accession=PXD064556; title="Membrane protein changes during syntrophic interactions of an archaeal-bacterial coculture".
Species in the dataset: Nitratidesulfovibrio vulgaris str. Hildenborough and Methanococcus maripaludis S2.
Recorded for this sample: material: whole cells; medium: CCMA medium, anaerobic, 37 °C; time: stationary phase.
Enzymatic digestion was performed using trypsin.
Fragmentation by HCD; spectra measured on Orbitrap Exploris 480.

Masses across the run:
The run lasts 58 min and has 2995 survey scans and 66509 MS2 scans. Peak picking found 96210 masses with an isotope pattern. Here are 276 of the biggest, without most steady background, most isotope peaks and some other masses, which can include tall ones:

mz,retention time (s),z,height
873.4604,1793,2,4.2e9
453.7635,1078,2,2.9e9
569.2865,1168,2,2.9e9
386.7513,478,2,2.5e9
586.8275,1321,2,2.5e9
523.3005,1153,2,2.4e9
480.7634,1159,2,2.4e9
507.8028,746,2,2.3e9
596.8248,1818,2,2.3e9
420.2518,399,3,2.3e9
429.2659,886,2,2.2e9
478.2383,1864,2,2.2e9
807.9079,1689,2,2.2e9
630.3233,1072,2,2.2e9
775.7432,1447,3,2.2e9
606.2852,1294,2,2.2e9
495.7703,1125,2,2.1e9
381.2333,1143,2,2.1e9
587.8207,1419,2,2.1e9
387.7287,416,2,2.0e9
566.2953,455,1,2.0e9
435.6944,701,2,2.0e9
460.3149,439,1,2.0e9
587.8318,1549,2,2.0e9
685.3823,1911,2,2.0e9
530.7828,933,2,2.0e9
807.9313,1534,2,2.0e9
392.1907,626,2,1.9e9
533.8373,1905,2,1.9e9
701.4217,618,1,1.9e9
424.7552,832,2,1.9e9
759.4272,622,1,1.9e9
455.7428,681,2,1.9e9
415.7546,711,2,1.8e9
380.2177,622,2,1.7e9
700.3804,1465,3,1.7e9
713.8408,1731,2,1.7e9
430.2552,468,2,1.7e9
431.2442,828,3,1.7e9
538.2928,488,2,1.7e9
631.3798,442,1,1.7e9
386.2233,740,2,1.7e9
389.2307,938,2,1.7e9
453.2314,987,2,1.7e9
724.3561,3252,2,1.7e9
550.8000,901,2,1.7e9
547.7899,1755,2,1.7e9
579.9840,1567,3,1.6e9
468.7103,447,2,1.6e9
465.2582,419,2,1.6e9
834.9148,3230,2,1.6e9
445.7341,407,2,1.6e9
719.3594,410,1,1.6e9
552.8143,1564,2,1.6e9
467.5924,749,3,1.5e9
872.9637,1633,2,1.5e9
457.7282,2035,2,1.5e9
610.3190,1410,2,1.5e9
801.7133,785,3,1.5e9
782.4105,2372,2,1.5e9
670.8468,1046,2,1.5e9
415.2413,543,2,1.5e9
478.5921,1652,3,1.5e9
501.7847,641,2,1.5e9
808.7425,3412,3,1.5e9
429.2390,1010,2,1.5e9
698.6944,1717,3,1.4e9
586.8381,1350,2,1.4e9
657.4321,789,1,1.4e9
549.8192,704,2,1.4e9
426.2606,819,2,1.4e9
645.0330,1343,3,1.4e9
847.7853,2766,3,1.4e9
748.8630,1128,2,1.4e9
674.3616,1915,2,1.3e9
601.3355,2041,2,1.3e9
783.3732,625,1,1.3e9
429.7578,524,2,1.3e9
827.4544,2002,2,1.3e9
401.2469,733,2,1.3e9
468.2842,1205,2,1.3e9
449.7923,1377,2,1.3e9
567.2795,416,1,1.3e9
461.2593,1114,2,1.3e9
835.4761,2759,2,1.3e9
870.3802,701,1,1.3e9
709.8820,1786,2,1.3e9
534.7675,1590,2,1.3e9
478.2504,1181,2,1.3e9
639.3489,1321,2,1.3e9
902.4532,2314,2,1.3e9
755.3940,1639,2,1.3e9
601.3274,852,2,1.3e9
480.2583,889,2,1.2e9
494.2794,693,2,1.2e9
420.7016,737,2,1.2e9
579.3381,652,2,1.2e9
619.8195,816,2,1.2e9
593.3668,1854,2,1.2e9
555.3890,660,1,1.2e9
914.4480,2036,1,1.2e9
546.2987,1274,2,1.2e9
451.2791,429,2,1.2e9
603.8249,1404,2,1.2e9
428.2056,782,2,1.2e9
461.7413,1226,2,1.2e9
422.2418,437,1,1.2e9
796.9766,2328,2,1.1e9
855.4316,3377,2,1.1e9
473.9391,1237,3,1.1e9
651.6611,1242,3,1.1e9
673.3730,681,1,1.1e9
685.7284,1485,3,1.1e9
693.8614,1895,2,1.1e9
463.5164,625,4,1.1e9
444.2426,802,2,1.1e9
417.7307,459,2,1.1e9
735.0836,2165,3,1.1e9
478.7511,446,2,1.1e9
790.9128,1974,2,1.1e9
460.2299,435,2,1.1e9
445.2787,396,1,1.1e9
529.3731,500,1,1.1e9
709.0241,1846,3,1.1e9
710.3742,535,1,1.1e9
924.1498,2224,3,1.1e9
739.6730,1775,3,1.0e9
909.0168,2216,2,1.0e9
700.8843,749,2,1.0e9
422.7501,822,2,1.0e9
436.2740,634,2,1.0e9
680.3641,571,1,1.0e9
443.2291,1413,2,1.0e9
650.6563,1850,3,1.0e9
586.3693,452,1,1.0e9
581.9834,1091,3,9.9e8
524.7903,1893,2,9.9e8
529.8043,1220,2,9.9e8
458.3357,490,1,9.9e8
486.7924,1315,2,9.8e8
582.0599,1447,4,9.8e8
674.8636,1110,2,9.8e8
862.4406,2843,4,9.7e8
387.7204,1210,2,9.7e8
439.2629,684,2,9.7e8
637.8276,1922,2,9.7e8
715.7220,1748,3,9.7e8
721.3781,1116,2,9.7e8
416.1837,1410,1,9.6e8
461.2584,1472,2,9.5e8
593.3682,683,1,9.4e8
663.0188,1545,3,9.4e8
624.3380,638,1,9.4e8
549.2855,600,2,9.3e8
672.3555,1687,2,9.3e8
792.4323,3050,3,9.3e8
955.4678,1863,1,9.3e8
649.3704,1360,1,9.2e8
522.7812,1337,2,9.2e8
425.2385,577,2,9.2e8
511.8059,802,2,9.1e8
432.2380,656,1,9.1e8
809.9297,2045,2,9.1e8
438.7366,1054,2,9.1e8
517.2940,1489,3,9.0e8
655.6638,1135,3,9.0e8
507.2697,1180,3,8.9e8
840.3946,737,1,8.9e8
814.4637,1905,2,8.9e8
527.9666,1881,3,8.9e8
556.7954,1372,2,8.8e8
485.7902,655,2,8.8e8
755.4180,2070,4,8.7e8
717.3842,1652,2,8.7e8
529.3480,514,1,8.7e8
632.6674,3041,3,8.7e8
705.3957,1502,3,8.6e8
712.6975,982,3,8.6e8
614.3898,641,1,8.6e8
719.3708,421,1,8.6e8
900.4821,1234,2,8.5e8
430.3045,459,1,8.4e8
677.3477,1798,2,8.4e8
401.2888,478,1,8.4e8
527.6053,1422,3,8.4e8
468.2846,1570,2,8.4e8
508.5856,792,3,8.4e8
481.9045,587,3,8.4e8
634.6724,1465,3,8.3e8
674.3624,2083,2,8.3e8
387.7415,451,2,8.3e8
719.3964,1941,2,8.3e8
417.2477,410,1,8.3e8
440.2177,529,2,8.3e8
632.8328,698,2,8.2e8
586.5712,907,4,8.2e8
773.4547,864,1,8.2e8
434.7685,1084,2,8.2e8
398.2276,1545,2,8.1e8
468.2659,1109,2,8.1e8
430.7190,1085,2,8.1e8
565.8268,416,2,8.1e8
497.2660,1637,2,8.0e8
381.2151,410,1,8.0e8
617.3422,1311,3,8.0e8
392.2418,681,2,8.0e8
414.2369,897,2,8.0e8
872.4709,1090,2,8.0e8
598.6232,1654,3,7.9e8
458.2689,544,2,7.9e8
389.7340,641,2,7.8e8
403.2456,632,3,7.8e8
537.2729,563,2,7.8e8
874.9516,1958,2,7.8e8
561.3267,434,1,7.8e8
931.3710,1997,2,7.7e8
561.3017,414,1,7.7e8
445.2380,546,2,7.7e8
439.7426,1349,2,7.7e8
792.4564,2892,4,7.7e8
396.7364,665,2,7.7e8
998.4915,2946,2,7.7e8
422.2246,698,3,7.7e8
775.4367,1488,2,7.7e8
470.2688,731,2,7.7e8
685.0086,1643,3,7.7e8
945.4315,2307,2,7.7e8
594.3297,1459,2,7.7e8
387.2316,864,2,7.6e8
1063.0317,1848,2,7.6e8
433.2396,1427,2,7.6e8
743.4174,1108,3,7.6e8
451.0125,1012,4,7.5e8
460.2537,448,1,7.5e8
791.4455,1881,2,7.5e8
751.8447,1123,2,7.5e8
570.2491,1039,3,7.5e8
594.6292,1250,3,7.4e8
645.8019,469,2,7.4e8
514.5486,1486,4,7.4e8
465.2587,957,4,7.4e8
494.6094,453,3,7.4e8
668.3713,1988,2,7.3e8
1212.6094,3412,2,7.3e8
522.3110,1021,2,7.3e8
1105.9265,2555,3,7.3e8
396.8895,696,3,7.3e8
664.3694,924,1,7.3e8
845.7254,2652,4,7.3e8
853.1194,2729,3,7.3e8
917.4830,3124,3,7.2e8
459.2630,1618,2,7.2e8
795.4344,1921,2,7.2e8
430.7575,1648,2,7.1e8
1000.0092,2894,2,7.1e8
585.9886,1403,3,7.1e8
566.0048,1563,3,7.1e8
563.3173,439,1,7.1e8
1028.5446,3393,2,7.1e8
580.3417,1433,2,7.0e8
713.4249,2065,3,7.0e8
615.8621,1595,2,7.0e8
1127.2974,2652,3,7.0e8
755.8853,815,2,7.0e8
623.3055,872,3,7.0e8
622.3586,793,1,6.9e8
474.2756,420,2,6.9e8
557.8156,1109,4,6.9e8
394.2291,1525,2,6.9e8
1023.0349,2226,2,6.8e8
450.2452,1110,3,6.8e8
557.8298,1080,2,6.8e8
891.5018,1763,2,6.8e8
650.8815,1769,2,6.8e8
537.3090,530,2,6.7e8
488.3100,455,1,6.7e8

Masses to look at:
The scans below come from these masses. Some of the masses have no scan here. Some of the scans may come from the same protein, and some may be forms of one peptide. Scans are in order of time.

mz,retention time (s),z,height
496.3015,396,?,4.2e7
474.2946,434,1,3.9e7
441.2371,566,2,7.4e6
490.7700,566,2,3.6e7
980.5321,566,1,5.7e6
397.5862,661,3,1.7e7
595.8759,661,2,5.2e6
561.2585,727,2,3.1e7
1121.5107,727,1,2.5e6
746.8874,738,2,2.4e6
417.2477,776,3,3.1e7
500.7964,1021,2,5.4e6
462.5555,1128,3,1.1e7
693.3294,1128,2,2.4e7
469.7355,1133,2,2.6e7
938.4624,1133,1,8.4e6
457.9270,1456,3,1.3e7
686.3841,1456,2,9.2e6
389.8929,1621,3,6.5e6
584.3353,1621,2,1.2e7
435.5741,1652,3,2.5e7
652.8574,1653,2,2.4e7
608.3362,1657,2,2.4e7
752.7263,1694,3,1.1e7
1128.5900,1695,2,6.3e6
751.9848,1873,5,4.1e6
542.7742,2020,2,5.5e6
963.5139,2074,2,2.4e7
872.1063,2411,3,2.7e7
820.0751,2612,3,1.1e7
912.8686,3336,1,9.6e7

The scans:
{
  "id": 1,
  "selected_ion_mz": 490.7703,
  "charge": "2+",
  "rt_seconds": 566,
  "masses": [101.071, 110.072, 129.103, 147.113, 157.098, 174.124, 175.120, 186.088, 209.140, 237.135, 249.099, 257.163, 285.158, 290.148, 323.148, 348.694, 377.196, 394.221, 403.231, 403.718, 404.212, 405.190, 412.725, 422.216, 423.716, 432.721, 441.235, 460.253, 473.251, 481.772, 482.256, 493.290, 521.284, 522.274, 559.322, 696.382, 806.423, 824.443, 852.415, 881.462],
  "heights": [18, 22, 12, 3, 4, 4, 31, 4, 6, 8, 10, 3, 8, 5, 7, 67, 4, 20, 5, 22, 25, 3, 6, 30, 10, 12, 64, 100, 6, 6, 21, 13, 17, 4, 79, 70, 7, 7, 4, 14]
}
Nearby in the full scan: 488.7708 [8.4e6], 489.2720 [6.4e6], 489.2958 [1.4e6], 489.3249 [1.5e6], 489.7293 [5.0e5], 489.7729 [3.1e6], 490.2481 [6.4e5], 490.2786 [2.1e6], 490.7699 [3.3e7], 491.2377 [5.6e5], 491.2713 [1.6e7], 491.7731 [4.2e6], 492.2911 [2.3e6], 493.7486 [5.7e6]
Proposed peptides: {"VGQHVGLDR": "99%"}
Protein: Aminodeoxyfutalosine synthase (mqnE, Q727U8, Nitratidesulfovibrio vulgaris)
Peak labels:
ion	m/z
imm Q	101.071
imm H	110.072
a(2)+	129.103
b(2)+	157.098
y(1)+	175.120
int. GQ	186.088
int. HV-CO	209.140
int. HV	237.135
a(3)+	257.163
b(3)+	285.158
y(2)+	290.148
int. GQH	323.148
y(6)++	348.694
a(4)+	394.221
y(3)+	403.231
y(7)-NH3++	404.212
b(4)-NH3+	405.190
y(7)++	412.725
b(4)+	422.216
y(8)-NH3++	432.721
y(8)++	441.235
y(4)+	460.253
parent-NH3++	482.256
a(5)+	493.290
b(5)+	521.284
y(5)+	559.322
y(6)+	696.382
b(8)+	806.423
y(7)+	824.443
y(8)+	881.462

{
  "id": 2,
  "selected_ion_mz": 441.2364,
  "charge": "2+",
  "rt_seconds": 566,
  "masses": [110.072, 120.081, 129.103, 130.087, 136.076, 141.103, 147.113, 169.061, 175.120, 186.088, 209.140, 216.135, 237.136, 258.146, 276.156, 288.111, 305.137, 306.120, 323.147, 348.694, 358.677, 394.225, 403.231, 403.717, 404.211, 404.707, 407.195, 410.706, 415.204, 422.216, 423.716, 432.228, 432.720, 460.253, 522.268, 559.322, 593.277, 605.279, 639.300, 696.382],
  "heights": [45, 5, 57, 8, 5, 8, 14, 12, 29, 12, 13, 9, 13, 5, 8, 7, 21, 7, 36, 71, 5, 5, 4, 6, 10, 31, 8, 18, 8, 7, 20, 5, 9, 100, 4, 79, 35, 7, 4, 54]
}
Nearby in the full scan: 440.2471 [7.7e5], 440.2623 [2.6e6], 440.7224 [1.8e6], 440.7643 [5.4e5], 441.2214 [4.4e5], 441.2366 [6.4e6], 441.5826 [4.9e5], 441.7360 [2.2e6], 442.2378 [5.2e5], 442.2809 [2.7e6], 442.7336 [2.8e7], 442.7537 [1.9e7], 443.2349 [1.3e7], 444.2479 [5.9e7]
Relative to scan 1, this peptide measures about 99.07 Da lighter. The two peak together, so the shorter may have broken off the longer in the ion source. Recurring here: that scan's y(1)+, y(3)+, y(4)+, y(5)+, y(6)+ and y(6)++. Moved by the same mass: scan 1's b(3)+ to 186.088 (b(2)+ here), b(4)+ to 323.147 (b(3)+ here), b(5)+ to 422.216 (b(4)+ here).
Proposed peptides: {"GQHVGLDR": "99%"}
Protein: Aminodeoxyfutalosine synthase (mqnE, Q727U8, Nitratidesulfovibrio vulgaris)
Peak labels:
ion	m/z
imm H	110.072
b(2)-NH3+	169.061
y(1)+	175.120
b(2)+	186.088
int. HV-CO	209.140
int. HV	237.136
b(3)-H2O+	305.137
b(3)-NH3+	306.120
b(3)+	323.147
y(6)++	348.694
y(3)+	403.231
y(7)-H2O++	403.717
b(4)+	422.216
parent-H2O++	432.228
parent-NH3++	432.720
y(4)+	460.253
y(5)+	559.322
y(6)+	696.382

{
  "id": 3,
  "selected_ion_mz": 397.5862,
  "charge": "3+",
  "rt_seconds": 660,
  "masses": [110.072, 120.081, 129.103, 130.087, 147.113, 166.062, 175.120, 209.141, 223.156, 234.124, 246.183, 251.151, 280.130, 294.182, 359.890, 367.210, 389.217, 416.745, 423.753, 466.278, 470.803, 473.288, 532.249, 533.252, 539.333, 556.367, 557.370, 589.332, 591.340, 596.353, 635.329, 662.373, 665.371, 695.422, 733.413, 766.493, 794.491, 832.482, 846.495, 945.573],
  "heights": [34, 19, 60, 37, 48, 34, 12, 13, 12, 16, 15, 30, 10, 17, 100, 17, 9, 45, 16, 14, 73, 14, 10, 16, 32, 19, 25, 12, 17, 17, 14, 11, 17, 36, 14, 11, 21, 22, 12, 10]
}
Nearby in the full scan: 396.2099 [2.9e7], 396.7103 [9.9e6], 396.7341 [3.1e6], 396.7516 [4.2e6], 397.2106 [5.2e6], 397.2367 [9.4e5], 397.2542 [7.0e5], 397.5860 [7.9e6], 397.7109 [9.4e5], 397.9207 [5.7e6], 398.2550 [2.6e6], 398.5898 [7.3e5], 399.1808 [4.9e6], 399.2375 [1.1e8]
Proposed peptides: {"IHAARPSIVVK": "99%"}
Protein: Aminodeoxyfutalosine synthase (mqnE, Q727U8, Nitratidesulfovibrio vulgaris)
Peak labels:
ion	m/z
imm H	110.072
y(1)-H2O+	129.103
y(1)-NH3+	130.087
y(1)+	147.113
a(2)+	223.156
y(2)+	246.183
b(2)+	251.151
y(10)+++	359.890
b(7)++	367.210
b(8)++	423.753
y(9)++	470.803
b(9)++	473.288
y(10)++	539.333
b(7)+	733.413
b(8)+	846.495
b(9)+	945.573

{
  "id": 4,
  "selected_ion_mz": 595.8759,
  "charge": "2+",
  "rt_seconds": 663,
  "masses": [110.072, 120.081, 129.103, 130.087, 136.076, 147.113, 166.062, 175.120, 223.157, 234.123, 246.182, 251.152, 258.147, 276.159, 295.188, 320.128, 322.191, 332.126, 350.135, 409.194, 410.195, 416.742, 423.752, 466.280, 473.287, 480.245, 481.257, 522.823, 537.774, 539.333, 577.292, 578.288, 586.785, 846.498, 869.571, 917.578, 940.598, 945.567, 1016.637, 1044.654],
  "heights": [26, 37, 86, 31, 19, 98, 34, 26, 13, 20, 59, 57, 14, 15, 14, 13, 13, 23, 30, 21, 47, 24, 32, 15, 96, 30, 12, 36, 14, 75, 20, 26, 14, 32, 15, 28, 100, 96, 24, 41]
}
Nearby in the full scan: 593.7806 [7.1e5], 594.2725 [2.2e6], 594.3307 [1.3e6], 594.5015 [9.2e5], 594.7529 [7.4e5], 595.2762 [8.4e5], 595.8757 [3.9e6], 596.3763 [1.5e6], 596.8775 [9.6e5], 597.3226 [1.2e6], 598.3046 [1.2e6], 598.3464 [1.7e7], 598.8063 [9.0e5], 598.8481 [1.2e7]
The same neutral mass as scan 3, at another charge and at about the same time. The peaks in common include scan 3's b(2)+, b(8)+, b(8)++, b(9)+, b(9)++, y(1)+, y(2)+ and y(10)++.
Proposed peptides: {"IHAARPSIVVK": "99%"}
Protein: Aminodeoxyfutalosine synthase (mqnE, Q727U8, Nitratidesulfovibrio vulgaris)
Peak labels:
ion	m/z
imm H	110.072
y(1)-H2O+	129.103
y(1)-NH3+	130.087
y(1)+	147.113
a(2)+	223.157
y(2)+	246.182
b(2)+	251.152
b(3)+	322.191
b(8)++	423.752
b(9)++	473.287
b(10)++	522.823
y(10)++	539.333
b(8)+	846.498
a(9)+	917.578
y(9)+	940.598
b(9)+	945.567

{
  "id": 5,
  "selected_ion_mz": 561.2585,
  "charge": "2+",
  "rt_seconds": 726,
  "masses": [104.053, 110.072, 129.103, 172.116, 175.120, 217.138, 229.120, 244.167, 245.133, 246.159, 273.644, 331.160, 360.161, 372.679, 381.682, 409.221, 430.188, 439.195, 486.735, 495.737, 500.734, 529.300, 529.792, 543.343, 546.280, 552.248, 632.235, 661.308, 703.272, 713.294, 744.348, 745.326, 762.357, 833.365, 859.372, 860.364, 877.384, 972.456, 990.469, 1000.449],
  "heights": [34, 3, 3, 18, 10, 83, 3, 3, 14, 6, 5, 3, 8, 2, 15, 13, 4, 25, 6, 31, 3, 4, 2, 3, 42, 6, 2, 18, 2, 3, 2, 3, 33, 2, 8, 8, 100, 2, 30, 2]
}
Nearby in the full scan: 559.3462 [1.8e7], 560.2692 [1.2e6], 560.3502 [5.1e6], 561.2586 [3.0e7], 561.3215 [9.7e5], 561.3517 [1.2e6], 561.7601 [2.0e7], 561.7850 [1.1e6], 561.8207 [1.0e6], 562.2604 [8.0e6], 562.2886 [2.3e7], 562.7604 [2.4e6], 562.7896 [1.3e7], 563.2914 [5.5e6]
Proposed peptides: {"MLDTDHYAR": "99%"}
Protein: Aminodeoxyfutalosine synthase (mqnE, Q727U8, Nitratidesulfovibrio vulgaris)
Peak labels:
ion	m/z
imm M	104.053
imm H	110.072
y(1)+	175.120
a(2)+	217.138
int. LD	229.120
b(2)+	245.133
y(2)+	246.159
y(4)++	273.644
y(5)++	331.160
b(3)+	360.161
y(6)-H2O++	372.679
y(6)++	381.682
y(3)+	409.221
y(7)-H2O++	430.188
y(7)++	439.195
y(8)-H2O++	486.735
y(8)++	495.737
y(4)+	546.280
parent-H2O++	552.248
y(5)+	661.308
b(6)+	713.294
y(6)-H2O+	744.348
y(6)-NH3+	745.326
y(6)+	762.357
y(7)-H2O+	859.372
y(7)-NH3+	860.364
y(7)+	877.384
y(8)-H2O+	972.456
y(8)+	990.469

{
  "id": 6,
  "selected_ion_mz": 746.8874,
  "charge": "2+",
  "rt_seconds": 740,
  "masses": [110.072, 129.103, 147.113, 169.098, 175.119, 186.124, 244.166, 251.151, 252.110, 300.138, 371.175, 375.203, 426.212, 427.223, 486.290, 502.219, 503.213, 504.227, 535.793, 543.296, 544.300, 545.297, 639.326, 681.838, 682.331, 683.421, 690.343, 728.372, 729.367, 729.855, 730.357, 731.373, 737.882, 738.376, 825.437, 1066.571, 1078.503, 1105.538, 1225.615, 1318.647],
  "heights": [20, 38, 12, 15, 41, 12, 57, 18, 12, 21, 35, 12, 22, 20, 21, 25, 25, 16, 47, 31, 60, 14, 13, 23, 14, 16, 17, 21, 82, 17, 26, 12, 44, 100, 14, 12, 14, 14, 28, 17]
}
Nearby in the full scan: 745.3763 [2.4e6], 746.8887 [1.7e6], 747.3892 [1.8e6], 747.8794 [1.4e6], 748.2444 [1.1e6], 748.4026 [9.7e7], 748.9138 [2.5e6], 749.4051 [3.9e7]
Proposed peptides: {"LHGDRTYYVVNR": "65%", "none of these": "35%"}
Protein: Aminodeoxyfutalosine synthase (mqnE, Q727U8, Nitratidesulfovibrio vulgaris), if the peptide is right
Peak labels:
ion	m/z
imm H	110.072
y(1)+	175.119
b(2)+	251.151
y(8)++	535.793
y(11)-NH3++	681.838
y(11)++	690.343
parent-H2O++	737.882
parent-NH3++	738.376
b(9)+	1105.538
y(10)-NH3+	1225.615
b(11)+	1318.647

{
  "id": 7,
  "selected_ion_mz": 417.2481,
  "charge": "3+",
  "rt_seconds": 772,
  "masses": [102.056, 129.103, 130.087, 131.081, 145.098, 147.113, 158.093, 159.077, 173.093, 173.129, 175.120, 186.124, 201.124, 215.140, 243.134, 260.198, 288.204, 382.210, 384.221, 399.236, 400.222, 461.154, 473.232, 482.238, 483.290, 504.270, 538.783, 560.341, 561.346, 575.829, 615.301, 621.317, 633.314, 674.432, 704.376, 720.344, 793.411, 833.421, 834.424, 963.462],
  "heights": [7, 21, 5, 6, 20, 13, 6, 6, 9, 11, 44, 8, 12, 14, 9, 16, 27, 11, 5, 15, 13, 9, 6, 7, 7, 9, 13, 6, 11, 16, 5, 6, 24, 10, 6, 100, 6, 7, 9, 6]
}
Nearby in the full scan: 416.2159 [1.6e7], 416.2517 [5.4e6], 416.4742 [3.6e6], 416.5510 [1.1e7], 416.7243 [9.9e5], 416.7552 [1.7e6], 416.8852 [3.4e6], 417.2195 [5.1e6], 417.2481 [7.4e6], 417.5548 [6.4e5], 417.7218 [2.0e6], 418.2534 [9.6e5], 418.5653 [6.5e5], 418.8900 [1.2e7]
Proposed peptides: {"SARYVLKGDLK": "80%", "none of these": "20%"}
Peak labels:
ion	m/z
y(1)-H2O+	129.103
y(1)-NH3+	130.087
a(2)+	131.081
y(1)+	147.113
b(3)++	158.093
b(2)+	159.077
y(2)+	260.198
y(5)+	560.341

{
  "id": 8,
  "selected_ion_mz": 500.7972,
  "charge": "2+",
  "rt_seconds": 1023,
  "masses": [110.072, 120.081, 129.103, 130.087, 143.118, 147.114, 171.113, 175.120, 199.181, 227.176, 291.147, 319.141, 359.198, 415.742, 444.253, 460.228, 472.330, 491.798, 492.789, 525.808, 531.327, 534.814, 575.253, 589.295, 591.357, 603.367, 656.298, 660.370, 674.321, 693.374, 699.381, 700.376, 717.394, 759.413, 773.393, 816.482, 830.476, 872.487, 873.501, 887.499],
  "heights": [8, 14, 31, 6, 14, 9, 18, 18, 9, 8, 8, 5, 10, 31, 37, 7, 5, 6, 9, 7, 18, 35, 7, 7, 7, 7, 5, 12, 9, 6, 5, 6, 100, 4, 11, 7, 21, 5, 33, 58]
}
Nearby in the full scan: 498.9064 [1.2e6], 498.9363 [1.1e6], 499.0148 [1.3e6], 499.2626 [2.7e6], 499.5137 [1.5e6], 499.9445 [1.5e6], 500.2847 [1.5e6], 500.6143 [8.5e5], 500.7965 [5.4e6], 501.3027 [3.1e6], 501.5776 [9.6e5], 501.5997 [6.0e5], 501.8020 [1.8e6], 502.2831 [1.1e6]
Proposed peptides: {"LGLGEIRDK": "99%"}
Protein: Aminodeoxyfutalosine synthase (mqnE, Q727U8, Nitratidesulfovibrio vulgaris)
Peak labels:
ion	m/z
y(1)-H2O+	129.103
y(1)-NH3+	130.087
a(2)+	143.118
y(1)+	147.114
b(2)+	171.113
y(6)++	359.198
y(7)++	415.742
y(8)++	444.253
y(4)+	531.327
y(5)+	660.370
y(6)-H2O+	699.381
y(6)+	717.394
y(7)+	830.476
y(8)+	887.499
Probably co-isolated: LLVVDGNNR/2 at m/z 500.29, with y(1)+ 175.120, b(2)+ 227.176, y(4)+ 460.228, y(5)+ 575.253, y(6)+ 674.321, y(7)+ 773.393

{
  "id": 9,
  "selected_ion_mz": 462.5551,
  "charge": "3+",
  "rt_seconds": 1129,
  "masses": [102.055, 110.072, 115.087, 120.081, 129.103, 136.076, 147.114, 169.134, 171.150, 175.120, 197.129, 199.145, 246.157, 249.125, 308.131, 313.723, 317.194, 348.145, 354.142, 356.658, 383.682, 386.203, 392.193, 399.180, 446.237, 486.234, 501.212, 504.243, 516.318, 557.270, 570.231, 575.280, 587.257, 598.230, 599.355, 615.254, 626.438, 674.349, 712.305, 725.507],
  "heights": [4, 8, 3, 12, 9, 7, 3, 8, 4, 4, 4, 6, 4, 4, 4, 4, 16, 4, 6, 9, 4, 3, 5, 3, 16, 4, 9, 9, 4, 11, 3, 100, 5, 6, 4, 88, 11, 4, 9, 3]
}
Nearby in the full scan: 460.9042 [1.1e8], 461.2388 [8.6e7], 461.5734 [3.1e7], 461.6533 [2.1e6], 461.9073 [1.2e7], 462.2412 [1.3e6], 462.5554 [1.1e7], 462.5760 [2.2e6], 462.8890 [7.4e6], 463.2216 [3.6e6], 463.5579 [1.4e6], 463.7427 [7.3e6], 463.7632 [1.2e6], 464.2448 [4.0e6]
Proposed peptides: {"DTHFNPVEEARA": "99%"}
Protein: Aminodeoxyfutalosine synthase (mqnE, Q727U8, Nitratidesulfovibrio vulgaris)
Peak labels:
ion	m/z
imm E	102.055
imm H	110.072
imm F	120.081
int. PV-CO	169.134
int. PV	197.129
y(2)+	246.157
b(5)++	308.131
y(3)+	317.194
b(6)-NH3++	348.145
b(3)+	354.142
b(6)++	356.658
y(7)++	386.203
int. HFN	399.180
y(4)+	446.237
int. EEAR	486.234
b(4)+	501.212
y(5)-H2O+	557.270
y(5)+	575.280
a(5)+	587.257
b(5)-NH3+	598.230
b(5)+	615.254
y(6)+	674.349
b(6)+	712.305

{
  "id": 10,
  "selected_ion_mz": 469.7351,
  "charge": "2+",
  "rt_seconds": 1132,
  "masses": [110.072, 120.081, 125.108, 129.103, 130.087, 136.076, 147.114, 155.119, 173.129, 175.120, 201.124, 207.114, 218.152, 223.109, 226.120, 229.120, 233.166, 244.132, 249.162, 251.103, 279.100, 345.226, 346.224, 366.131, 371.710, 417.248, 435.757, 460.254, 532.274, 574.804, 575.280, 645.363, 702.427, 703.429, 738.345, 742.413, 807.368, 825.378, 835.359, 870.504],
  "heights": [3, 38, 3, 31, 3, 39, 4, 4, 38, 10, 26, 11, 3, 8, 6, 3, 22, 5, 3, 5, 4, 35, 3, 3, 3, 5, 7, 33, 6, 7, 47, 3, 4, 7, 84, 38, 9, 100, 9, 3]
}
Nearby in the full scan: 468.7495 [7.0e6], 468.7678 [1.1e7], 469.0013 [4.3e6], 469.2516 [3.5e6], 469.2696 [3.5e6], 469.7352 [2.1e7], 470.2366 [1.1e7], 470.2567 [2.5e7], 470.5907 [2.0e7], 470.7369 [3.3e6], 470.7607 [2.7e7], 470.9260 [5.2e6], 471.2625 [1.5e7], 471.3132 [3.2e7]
Proposed peptides: {"LSYDDGLR": "99%"}
Protein: Aminodeoxyfutalosine synthase (mqnE, Q727U8, Nitratidesulfovibrio vulgaris)
Peak labels:
ion	m/z
imm Y	136.076
a(2)+	173.129
y(1)+	175.120
b(2)+	201.124
int. SY-CO	223.109
int. SY	251.103
int. YD	279.100
y(3)+	345.226
int. SYD	366.131
y(4)+	460.254
y(5)+	575.280
y(6)+	738.345
y(7)-H2O+	807.368
y(7)+	825.378
Probably co-isolated: FIYDKPIDAQAK/3 at m/z 470.26, with y(1)+ 147.114, y(2)+ 218.152, y(4)+ 417.248, y(5)+ 532.274, y(6)+ 645.363, y(7)+ 742.413, y(8)+ 870.504

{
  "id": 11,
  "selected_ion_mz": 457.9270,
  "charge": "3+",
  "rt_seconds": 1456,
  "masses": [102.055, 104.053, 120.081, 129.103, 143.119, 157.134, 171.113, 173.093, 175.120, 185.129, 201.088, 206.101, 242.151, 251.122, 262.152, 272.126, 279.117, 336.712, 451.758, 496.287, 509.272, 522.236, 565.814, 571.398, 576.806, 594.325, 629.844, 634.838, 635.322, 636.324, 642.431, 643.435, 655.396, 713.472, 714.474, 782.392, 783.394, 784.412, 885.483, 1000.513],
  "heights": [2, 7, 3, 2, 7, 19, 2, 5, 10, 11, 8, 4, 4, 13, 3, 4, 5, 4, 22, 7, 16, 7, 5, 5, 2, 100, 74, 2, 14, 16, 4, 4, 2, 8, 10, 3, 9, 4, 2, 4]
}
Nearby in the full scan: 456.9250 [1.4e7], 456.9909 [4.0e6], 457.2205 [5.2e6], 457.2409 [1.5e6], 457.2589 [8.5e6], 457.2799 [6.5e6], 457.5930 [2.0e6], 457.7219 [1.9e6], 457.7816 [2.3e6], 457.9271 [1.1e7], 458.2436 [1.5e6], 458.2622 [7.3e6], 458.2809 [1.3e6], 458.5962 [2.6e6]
Proposed peptides: {"LAGIDTEEVLRR": "99%"}
Protein: Aminodeoxyfutalosine synthase (mqnE, Q727U8, Nitratidesulfovibrio vulgaris)
Peak labels:
ion	m/z
imm E	102.055
int. GI-CO	143.119
a(2)+	157.134
int. GI	171.113
y(1)+	175.120
b(2)+	185.129
b(3)+	242.151
y(5)++	336.712
y(7)++	451.758
y(8)++	509.272
y(9)++	565.814
y(10)++	594.325
y(11)++	629.844
y(5)-NH3+	655.396
y(7)-NH3+	885.483
y(8)-NH3+	1000.513

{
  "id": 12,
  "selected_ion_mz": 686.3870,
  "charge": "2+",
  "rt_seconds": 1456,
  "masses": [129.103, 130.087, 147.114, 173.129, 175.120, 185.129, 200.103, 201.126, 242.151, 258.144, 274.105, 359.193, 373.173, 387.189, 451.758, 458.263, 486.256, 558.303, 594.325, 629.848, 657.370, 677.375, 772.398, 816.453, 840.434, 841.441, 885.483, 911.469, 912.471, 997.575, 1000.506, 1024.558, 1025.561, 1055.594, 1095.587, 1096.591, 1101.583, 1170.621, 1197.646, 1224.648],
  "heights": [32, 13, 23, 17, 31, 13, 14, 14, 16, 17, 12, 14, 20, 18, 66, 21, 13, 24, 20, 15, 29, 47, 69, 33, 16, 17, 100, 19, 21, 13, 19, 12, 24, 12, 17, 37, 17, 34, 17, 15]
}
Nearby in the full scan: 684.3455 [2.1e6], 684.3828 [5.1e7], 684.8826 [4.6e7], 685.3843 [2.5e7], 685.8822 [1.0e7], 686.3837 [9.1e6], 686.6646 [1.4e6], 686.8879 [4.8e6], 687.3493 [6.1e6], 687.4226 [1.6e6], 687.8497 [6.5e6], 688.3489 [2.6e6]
Same neutral mass as scan 11, at another charge and at about the same time. The peaks in common include scan 11's b(2)+, b(3)+, y(1)+, y(7)++, y(10)++ and y(11)++.
Proposed peptides: {"LAGIDTEEVLRR": "90%"}
Protein: Aminodeoxyfutalosine synthase (mqnE, Q727U8, Nitratidesulfovibrio vulgaris)
Peak labels:
ion	m/z
y(1)+	175.120
b(2)+	185.129
b(3)+	242.151
int. GIDT	387.189
y(7)++	451.758
y(10)++	594.325
y(11)++	629.848
parent-H2O++	677.375
y(7)-NH3+	885.483
y(8)-NH3+	1000.506
y(10)-NH3+	1170.621
b(11)+	1197.646

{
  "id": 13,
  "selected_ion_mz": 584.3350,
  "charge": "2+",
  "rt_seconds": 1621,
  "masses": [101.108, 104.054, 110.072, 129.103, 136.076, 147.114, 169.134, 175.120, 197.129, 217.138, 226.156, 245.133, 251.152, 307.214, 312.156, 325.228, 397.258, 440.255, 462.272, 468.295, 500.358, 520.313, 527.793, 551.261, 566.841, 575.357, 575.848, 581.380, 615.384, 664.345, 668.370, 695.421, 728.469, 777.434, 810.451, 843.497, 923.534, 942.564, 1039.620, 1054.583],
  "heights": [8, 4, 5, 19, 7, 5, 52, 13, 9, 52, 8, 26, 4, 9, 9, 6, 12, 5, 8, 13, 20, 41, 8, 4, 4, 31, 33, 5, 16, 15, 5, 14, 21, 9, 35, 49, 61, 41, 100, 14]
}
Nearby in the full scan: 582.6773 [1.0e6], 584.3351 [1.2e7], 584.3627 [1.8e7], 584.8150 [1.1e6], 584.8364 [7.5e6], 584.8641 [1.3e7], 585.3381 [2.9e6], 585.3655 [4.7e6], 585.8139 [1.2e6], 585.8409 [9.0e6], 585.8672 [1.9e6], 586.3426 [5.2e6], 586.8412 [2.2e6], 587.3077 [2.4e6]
Proposed peptides: {"LMLDNIAHIK": "99%"}
Protein: Aminodeoxyfutalosine synthase (mqnE, Q727U8, Nitratidesulfovibrio vulgaris)
Peak labels:
ion	m/z
imm K	101.108
imm M	104.054
imm H	110.072
y(1)-H2O+	129.103
y(1)+	147.114
a(2)+	217.138
b(2)+	245.133
y(3)+	397.258
y(8)++	462.272
y(4)+	468.295
y(9)++	527.793
y(5)+	581.380
y(6)+	695.421
y(7)+	810.451
y(8)+	923.534
y(9)+	1054.583
Probably co-isolated: KPVDIDILVR/2 at m/z 584.36, with y(1)+ 175.120, b(2)+ 226.156, b(3)+ 325.228, b(4)+ 440.255, y(4)+ 500.358, y(5)+ 615.384, y(6)+ 728.469, y(7)+ 843.497, y(8)+ 942.564, y(9)+ 1039.620

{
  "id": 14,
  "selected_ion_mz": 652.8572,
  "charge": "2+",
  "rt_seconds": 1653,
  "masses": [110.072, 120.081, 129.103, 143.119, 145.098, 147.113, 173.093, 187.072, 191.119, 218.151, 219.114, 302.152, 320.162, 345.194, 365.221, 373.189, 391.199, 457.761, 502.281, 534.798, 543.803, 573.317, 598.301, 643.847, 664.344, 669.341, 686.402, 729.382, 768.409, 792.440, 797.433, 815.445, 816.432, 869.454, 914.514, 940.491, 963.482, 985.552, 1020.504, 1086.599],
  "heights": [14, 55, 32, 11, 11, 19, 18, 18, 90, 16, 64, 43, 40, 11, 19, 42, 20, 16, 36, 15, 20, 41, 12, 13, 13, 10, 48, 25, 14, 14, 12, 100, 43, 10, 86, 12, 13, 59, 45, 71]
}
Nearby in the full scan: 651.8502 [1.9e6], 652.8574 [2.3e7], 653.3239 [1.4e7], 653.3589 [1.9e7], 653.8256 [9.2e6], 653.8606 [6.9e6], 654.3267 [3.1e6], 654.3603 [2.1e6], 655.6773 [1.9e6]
Proposed peptides: {"AFTAVEIAHFAK": "99%"}
Protein: Aminodeoxyfutalosine synthase (mqnE, Q727U8, Nitratidesulfovibrio vulgaris)
Peak labels:
ion	m/z
imm H	110.072
imm F	120.081
y(1)-H2O+	129.103
int. TA-CO	145.098
y(1)+	147.113
int. TA	173.093
a(2)+	191.119
y(2)+	218.151
b(2)+	219.114
b(3)-H2O+	302.152
b(3)+	320.162
y(3)+	365.221
b(4)-H2O+	373.189
b(4)+	391.199
y(8)++	457.761
y(4)+	502.281
y(10)-H2O++	534.798
y(10)++	543.803
y(5)+	573.317
parent-H2O++	643.847
y(6)+	686.402
y(7)-H2O+	797.433
y(7)+	815.445
y(8)+	914.514
b(9)+	940.491
y(9)+	985.552
y(10)+	1086.599

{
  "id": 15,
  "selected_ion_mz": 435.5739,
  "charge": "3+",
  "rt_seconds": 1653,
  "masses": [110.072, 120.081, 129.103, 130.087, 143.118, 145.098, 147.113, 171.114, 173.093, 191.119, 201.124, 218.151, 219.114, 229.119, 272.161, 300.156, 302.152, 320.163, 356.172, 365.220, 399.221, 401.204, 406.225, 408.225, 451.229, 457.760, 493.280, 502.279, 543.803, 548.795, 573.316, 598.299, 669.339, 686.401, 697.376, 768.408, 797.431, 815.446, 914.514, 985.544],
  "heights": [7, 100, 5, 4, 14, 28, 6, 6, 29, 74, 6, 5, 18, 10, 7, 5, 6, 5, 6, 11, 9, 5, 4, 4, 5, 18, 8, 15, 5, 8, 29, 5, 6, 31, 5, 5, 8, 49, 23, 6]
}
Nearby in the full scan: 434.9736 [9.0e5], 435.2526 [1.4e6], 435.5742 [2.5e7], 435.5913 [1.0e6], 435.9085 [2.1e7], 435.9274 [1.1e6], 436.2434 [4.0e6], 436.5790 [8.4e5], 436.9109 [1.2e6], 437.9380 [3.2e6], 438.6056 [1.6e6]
Same neutral mass as scan 14, at another charge and at about the same time. Shared peaks include scan 14's y(4)+, y(5)+, y(6)+, y(7)+, y(8)+, y(8)++, y(9)+ and y(10)++.
Proposed peptides: {"AFTAVEIAHFAK": "99%"}
Protein: Aminodeoxyfutalosine synthase (mqnE, Q727U8, Nitratidesulfovibrio vulgaris)
Peak labels:
ion	m/z
imm H	110.072
imm F	120.081
y(1)-H2O+	129.103
y(1)-NH3+	130.087
int. AV-CO	143.118
int. TA-CO	145.098
y(1)+	147.113
int. AV	171.114
int. TA	173.093
a(2)+	191.119
y(2)-NH3+	201.124
y(2)+	218.151
b(2)+	219.114
int. VE	229.119
int. TAV	272.161
int. AVE	300.156
b(3)-H2O+	302.152
b(3)+	320.163
int. AHF	356.172
y(3)+	365.220
y(7)-H2O++	399.221
int. TAVE	401.204
y(7)++	408.225
int. EIAH	451.229
y(8)++	457.760
y(9)++	493.280
y(4)+	502.279
y(10)++	543.803
y(5)+	573.316
y(6)+	686.401
y(7)-H2O+	797.431
y(7)+	815.446
y(8)+	914.514
y(9)+	985.544

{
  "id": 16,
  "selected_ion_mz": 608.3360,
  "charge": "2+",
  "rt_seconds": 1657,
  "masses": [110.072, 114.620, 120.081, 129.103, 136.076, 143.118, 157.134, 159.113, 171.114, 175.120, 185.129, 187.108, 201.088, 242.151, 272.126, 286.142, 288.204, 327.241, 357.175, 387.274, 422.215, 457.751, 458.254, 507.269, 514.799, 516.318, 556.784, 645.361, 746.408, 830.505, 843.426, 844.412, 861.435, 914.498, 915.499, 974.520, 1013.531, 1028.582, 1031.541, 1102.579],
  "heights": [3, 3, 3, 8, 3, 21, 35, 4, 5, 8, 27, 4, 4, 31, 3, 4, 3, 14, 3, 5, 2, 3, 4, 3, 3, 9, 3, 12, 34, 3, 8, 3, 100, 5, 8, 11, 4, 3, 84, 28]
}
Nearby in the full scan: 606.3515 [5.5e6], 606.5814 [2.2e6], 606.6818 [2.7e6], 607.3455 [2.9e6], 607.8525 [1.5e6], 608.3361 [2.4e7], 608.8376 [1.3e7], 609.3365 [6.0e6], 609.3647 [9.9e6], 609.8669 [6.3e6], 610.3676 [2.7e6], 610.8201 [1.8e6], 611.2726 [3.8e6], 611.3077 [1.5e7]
Compared with scan 11, the neutral mass is about 156.10 Da lighter. Recurring here: scan 11's b(2)+, b(3)+ and y(1)+.
Proposed peptides: {"LAGIDTEEVLR": "99%"}
Protein: Aminodeoxyfutalosine synthase (mqnE, Q727U8, Nitratidesulfovibrio vulgaris)
Peak labels:
ion	m/z
int. GI-CO	143.118
a(2)+	157.134
int. GI	171.114
y(1)+	175.120
b(2)+	185.129
b(3)+	242.151
int. GID	286.142
y(2)+	288.204
y(3)+	387.274
y(7)-H2O++	422.215
y(9)-H2O++	507.269
y(4)+	516.318
y(5)+	645.361
y(6)+	746.408
y(7)-H2O+	843.426
y(7)-NH3+	844.412
y(7)+	861.435
y(8)+	974.520
y(9)-H2O+	1013.531
y(9)+	1031.541
y(10)+	1102.579

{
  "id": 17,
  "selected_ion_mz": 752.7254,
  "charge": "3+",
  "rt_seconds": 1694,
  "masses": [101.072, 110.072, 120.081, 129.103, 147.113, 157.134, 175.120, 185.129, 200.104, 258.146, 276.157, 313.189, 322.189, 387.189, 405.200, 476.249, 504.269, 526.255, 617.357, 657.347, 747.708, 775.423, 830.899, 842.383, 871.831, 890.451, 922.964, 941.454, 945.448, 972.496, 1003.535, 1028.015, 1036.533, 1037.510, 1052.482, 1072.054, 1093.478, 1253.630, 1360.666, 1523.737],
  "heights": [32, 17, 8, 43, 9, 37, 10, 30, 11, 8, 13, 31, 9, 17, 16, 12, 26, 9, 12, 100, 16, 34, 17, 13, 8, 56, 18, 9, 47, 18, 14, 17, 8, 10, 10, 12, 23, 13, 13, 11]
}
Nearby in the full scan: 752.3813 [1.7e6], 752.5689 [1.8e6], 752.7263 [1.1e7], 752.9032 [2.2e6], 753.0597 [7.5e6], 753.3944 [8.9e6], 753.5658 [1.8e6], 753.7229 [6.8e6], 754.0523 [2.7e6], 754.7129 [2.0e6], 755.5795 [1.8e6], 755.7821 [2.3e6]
Proposed peptides: {"LAQVALHYGANDLDGTIVEEK": "99%"}
Protein: Aminodeoxyfutalosine synthase (mqnE, Q727U8, Nitratidesulfovibrio vulgaris)
Peak labels:
ion	m/z
imm Q	101.072
imm H	110.072
y(1)-H2O+	129.103
y(1)+	147.113
a(2)+	157.134
b(2)+	185.129
int. AQ	200.104
y(2)-H2O+	258.146
y(2)+	276.157
b(3)+	313.189
int. ALH	322.189
y(3)-H2O+	387.189
y(3)+	405.200
y(4)+	504.269
y(5)+	617.357
y(7)+	775.423
y(15)++	830.899
y(8)+	890.451
y(17)++	922.964
y(18)++	972.496
y(9)+	1003.535
y(19)-NH3++	1028.015
y(19)++	1036.533
b(12)+	1253.630
y(13)+	1360.666
y(14)+	1523.737

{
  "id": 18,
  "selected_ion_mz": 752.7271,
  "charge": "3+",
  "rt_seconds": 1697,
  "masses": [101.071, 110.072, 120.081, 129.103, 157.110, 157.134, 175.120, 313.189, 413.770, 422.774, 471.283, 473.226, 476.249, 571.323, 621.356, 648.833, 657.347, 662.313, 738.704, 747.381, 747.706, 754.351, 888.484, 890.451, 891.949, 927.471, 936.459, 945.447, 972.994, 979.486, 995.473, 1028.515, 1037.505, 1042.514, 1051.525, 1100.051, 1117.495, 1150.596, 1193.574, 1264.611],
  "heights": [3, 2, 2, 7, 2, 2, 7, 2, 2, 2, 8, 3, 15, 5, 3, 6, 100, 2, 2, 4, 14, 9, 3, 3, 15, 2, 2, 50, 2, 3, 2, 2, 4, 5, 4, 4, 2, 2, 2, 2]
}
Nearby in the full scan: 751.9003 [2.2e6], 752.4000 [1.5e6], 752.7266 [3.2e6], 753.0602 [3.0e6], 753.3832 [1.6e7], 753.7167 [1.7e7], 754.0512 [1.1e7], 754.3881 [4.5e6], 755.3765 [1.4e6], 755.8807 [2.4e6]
Proposed peptides: {"LAQVALHYGANDLDGTIVEEK": "60%", "none of these": "40%"}
Protein: Aminodeoxyfutalosine synthase (mqnE, Q727U8, Nitratidesulfovibrio vulgaris), if the peptide is right
Peak labels:
ion	m/z
imm Q	101.071
imm H	110.072
y(1)-H2O+	129.103
a(2)+	157.134
b(3)+	313.189
y(8)+	890.451
Probably co-isolated: RISLSLRDAEGDPWADATER/3 at m/z 753.38, with y(1)+ 175.120, y(4)+ 476.249, y(6)+ 662.313, y(8)+ 945.447, y(10)+ 1117.495

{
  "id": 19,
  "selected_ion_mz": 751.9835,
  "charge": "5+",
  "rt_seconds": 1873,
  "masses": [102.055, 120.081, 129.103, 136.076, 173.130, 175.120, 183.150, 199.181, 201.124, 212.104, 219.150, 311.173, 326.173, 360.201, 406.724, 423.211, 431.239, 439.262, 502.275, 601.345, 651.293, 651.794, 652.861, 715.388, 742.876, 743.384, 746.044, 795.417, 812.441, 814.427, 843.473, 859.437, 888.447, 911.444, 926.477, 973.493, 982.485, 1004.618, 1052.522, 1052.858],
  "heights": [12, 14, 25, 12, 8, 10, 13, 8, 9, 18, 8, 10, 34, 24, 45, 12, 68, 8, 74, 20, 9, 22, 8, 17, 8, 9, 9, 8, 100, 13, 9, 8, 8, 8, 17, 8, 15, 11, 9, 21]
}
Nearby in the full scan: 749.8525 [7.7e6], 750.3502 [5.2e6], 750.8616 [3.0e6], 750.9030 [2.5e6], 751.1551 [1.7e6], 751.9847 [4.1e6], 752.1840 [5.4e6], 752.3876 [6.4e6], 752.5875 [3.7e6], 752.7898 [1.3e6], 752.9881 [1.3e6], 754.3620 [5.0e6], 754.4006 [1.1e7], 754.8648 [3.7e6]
Proposed peptides: unidentified

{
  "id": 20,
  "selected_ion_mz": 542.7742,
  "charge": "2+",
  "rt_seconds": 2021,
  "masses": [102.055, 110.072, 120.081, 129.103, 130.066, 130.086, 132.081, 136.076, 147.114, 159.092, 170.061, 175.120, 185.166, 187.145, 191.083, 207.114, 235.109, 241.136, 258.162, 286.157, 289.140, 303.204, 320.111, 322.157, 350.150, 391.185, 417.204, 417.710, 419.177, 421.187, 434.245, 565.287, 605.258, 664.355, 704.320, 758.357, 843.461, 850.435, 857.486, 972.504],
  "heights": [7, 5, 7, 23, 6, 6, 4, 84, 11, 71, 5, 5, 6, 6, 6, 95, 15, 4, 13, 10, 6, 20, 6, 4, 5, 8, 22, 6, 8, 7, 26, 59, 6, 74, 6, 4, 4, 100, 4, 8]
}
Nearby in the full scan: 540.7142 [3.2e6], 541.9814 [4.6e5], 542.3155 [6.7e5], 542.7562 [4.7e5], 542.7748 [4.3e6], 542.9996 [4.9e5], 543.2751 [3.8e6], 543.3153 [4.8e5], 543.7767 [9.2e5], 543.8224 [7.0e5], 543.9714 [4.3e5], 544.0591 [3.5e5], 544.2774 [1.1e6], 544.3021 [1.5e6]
Proposed peptides: {"AYWVMMGVK": "99%"}
Protein: Aminodeoxyfutalosine synthase (mqnE, Q727U8, Nitratidesulfovibrio vulgaris)
Peak labels:
ion	m/z
y(1)-H2O+	129.103
y(1)-NH3+	130.086
imm Y	136.076
y(1)+	147.114
imm W	159.092
a(2)+	207.114
b(2)+	235.109
int. WV-CO	258.162
int. WV	286.157
y(3)+	303.204
int. MMG	320.111
int. YW-CO	322.157
int. YW	350.150
y(7)-NH3++	417.204
int. VMMG	419.177
b(3)+	421.187
y(4)+	434.245
y(5)+	565.287
y(6)+	664.355
y(7)+	850.435

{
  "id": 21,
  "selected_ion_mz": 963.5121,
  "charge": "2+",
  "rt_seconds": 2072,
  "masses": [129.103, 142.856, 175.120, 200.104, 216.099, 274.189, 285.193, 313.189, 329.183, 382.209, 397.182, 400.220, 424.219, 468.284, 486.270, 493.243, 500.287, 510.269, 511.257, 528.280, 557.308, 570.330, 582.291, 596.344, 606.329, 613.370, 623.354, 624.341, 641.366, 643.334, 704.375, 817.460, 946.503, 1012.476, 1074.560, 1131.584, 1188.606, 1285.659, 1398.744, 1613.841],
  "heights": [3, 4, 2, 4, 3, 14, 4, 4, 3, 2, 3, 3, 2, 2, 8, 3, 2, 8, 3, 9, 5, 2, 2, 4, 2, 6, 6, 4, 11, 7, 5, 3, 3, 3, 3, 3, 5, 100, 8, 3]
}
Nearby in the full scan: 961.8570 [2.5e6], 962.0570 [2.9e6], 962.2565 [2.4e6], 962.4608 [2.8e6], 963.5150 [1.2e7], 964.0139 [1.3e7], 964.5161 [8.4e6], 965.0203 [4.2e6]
Proposed peptides: {"AAGLSQLPGGGAEIFAPDVR": "99%"}
Protein: Aminodeoxyfutalosine synthase (mqnE, Q727U8, Nitratidesulfovibrio vulgaris)
Peak labels:
ion	m/z
y(1)+	175.120
b(3)+	200.104
int. SQ	216.099
y(2)+	274.189
a(4)+	285.193
b(4)+	313.189
int. LSQ	329.183
b(5)-H2O+	382.209
b(5)+	400.220
y(4)+	486.270
a(6)+	500.287
b(6)-H2O+	510.269
b(6)-NH3+	511.257
b(6)+	528.280
y(5)+	557.308
a(7)+	613.370
b(7)-H2O+	623.354
b(7)-NH3+	624.341
b(7)+	641.366
y(13)++	643.334
y(6)+	704.375
y(7)+	817.460
y(8)+	946.503
y(10)+	1074.560
y(11)+	1131.584
y(12)+	1188.606
y(13)+	1285.659
y(14)+	1398.744
y(16)+	1613.841

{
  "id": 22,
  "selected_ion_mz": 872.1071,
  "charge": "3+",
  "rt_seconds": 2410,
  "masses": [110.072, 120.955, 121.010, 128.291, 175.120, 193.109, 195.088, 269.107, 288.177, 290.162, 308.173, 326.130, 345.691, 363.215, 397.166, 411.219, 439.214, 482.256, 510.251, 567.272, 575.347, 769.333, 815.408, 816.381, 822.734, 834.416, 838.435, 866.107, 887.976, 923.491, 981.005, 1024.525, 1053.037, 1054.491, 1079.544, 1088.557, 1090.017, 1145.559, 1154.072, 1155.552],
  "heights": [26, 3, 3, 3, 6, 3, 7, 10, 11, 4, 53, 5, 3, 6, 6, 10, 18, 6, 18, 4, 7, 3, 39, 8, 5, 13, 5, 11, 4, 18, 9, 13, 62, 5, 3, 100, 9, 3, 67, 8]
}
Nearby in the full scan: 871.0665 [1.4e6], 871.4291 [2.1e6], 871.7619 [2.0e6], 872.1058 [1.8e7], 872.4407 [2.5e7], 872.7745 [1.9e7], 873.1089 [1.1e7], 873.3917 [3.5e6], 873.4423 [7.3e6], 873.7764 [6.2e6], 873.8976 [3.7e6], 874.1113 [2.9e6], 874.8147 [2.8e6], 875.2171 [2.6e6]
Proposed peptides: {"IGHMAGSDAVQAMTIAQLEDMIRR": "90%"}
Protein: Aminodeoxyfutalosine synthase (mqnE, Q727U8, Nitratidesulfovibrio vulgaris)
Peak labels:
ion	m/z
imm H	110.072
y(1)+	175.120
int. GH	195.088
int. HM	269.107
y(4)++	288.177
b(3)-H2O+	290.162
b(3)+	308.173
int. GHM	326.130
y(5)++	345.691
int. GHMA	397.166
a(4)+	411.219
b(4)+	439.214
a(5)+	482.256
b(5)+	510.251
b(6)+	567.272
y(4)+	575.347
b(8)+	769.333
y(22)+++	815.408
y(23)+++	834.416
y(14)++	838.435
parent-H2O+++	866.107
y(15)++	887.976
y(16)++	923.491
y(17)++	981.005
y(18)++	1024.525
y(19)++	1053.037
y(20)-H2O++	1079.544
y(20)++	1088.557
y(21)-NH3++	1145.559
y(21)++	1154.072

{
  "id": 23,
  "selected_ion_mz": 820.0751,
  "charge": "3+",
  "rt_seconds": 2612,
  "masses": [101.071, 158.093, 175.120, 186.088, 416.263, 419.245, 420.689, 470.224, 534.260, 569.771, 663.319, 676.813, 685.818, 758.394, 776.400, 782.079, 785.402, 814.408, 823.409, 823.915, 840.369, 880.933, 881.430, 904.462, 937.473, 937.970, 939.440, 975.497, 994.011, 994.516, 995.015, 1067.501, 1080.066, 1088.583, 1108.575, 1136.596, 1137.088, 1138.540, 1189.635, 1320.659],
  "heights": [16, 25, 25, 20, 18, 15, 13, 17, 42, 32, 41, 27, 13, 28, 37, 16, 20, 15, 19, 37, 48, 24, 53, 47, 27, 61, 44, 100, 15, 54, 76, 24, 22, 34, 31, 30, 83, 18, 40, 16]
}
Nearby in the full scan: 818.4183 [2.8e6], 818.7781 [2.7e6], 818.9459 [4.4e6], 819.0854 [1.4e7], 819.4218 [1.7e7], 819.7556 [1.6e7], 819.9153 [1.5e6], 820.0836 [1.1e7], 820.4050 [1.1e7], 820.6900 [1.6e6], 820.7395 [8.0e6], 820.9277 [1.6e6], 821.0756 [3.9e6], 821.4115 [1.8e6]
Proposed peptides: {"IGHMAGSDAVQAMTIAQLEDMIR": "99%"}
Protein: Aminodeoxyfutalosine synthase (mqnE, Q727U8, Nitratidesulfovibrio vulgaris)
Peak labels:
ion	m/z
imm Q	101.071
y(1)-NH3+	158.093
y(1)+	175.120
y(3)+	419.245
b(9)++	420.689
b(10)++	470.224
b(12)++	569.771
y(5)+	663.319
b(14)-H2O++	676.813
b(14)++	685.818
y(6)-H2O+	758.394
y(6)+	776.400
b(9)+	840.369
y(7)+	904.462
y(17)-H2O++	937.473
b(10)+	939.440
y(8)+	975.497
b(11)+	1067.501
y(9)+	1088.583
b(12)+	1138.540
y(10)+	1189.635
y(11)+	1320.659

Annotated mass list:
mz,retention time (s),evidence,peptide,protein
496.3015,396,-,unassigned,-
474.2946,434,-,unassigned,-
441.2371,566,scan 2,GQHVGLDR,mqnE
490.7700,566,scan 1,VGQHVGLDR,mqnE
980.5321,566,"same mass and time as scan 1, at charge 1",VGQHVGLDR,mqnE
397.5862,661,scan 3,IHAARPSIVVK,mqnE
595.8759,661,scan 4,IHAARPSIVVK,mqnE
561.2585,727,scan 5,MLDTDHYAR,mqnE
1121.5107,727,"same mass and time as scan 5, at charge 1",MLDTDHYAR,mqnE
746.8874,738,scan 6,LHGDRTYYVVNR (uncertain),"mqnE, if the peptide is right"
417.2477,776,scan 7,SARYVLKGDLK (uncertain),-
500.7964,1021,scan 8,LGLGEIRDK,mqnE
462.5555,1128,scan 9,DTHFNPVEEARA,mqnE
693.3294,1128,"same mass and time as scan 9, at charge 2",DTHFNPVEEARA,mqnE
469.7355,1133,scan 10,LSYDDGLR,mqnE
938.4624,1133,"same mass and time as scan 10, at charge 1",LSYDDGLR,mqnE
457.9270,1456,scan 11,LAGIDTEEVLRR,mqnE
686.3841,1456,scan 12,LAGIDTEEVLRR,mqnE
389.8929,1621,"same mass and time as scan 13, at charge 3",LMLDNIAHIK,mqnE
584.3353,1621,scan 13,LMLDNIAHIK,mqnE
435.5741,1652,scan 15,AFTAVEIAHFAK,mqnE
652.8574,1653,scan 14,AFTAVEIAHFAK,mqnE
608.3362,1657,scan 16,LAGIDTEEVLR,mqnE
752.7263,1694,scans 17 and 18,LAQVALHYGANDLDGTIVEEK,mqnE
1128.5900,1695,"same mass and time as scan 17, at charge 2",LAQVALHYGANDLDGTIVEEK,mqnE
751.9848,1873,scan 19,unassigned,-
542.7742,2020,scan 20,AYWVMMGVK,mqnE
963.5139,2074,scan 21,AAGLSQLPGGGAEIFAPDVR,mqnE
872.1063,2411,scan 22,IGHMAGSDAVQAMTIAQLEDMIRR,mqnE
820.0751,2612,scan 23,IGHMAGSDAVQAMTIAQLEDMIR,mqnE
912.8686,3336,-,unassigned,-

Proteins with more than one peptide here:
- Scans 1, 2, 3, 4, 5, 8, 9, 10, 11, 12, 13, 14, 15, 16, 17, 20, 21, 22 and 23: 16 peptides of Aminodeoxyfutalosine synthase (mqnE, Q727U8, Nitratidesulfovibrio vulgaris). These scans cover residues 1-18, 25-32, 135-169, 172-191, 272-280, 289-352 and 361-372 of its 372 residues. Scans 6 and 18 may belong here too.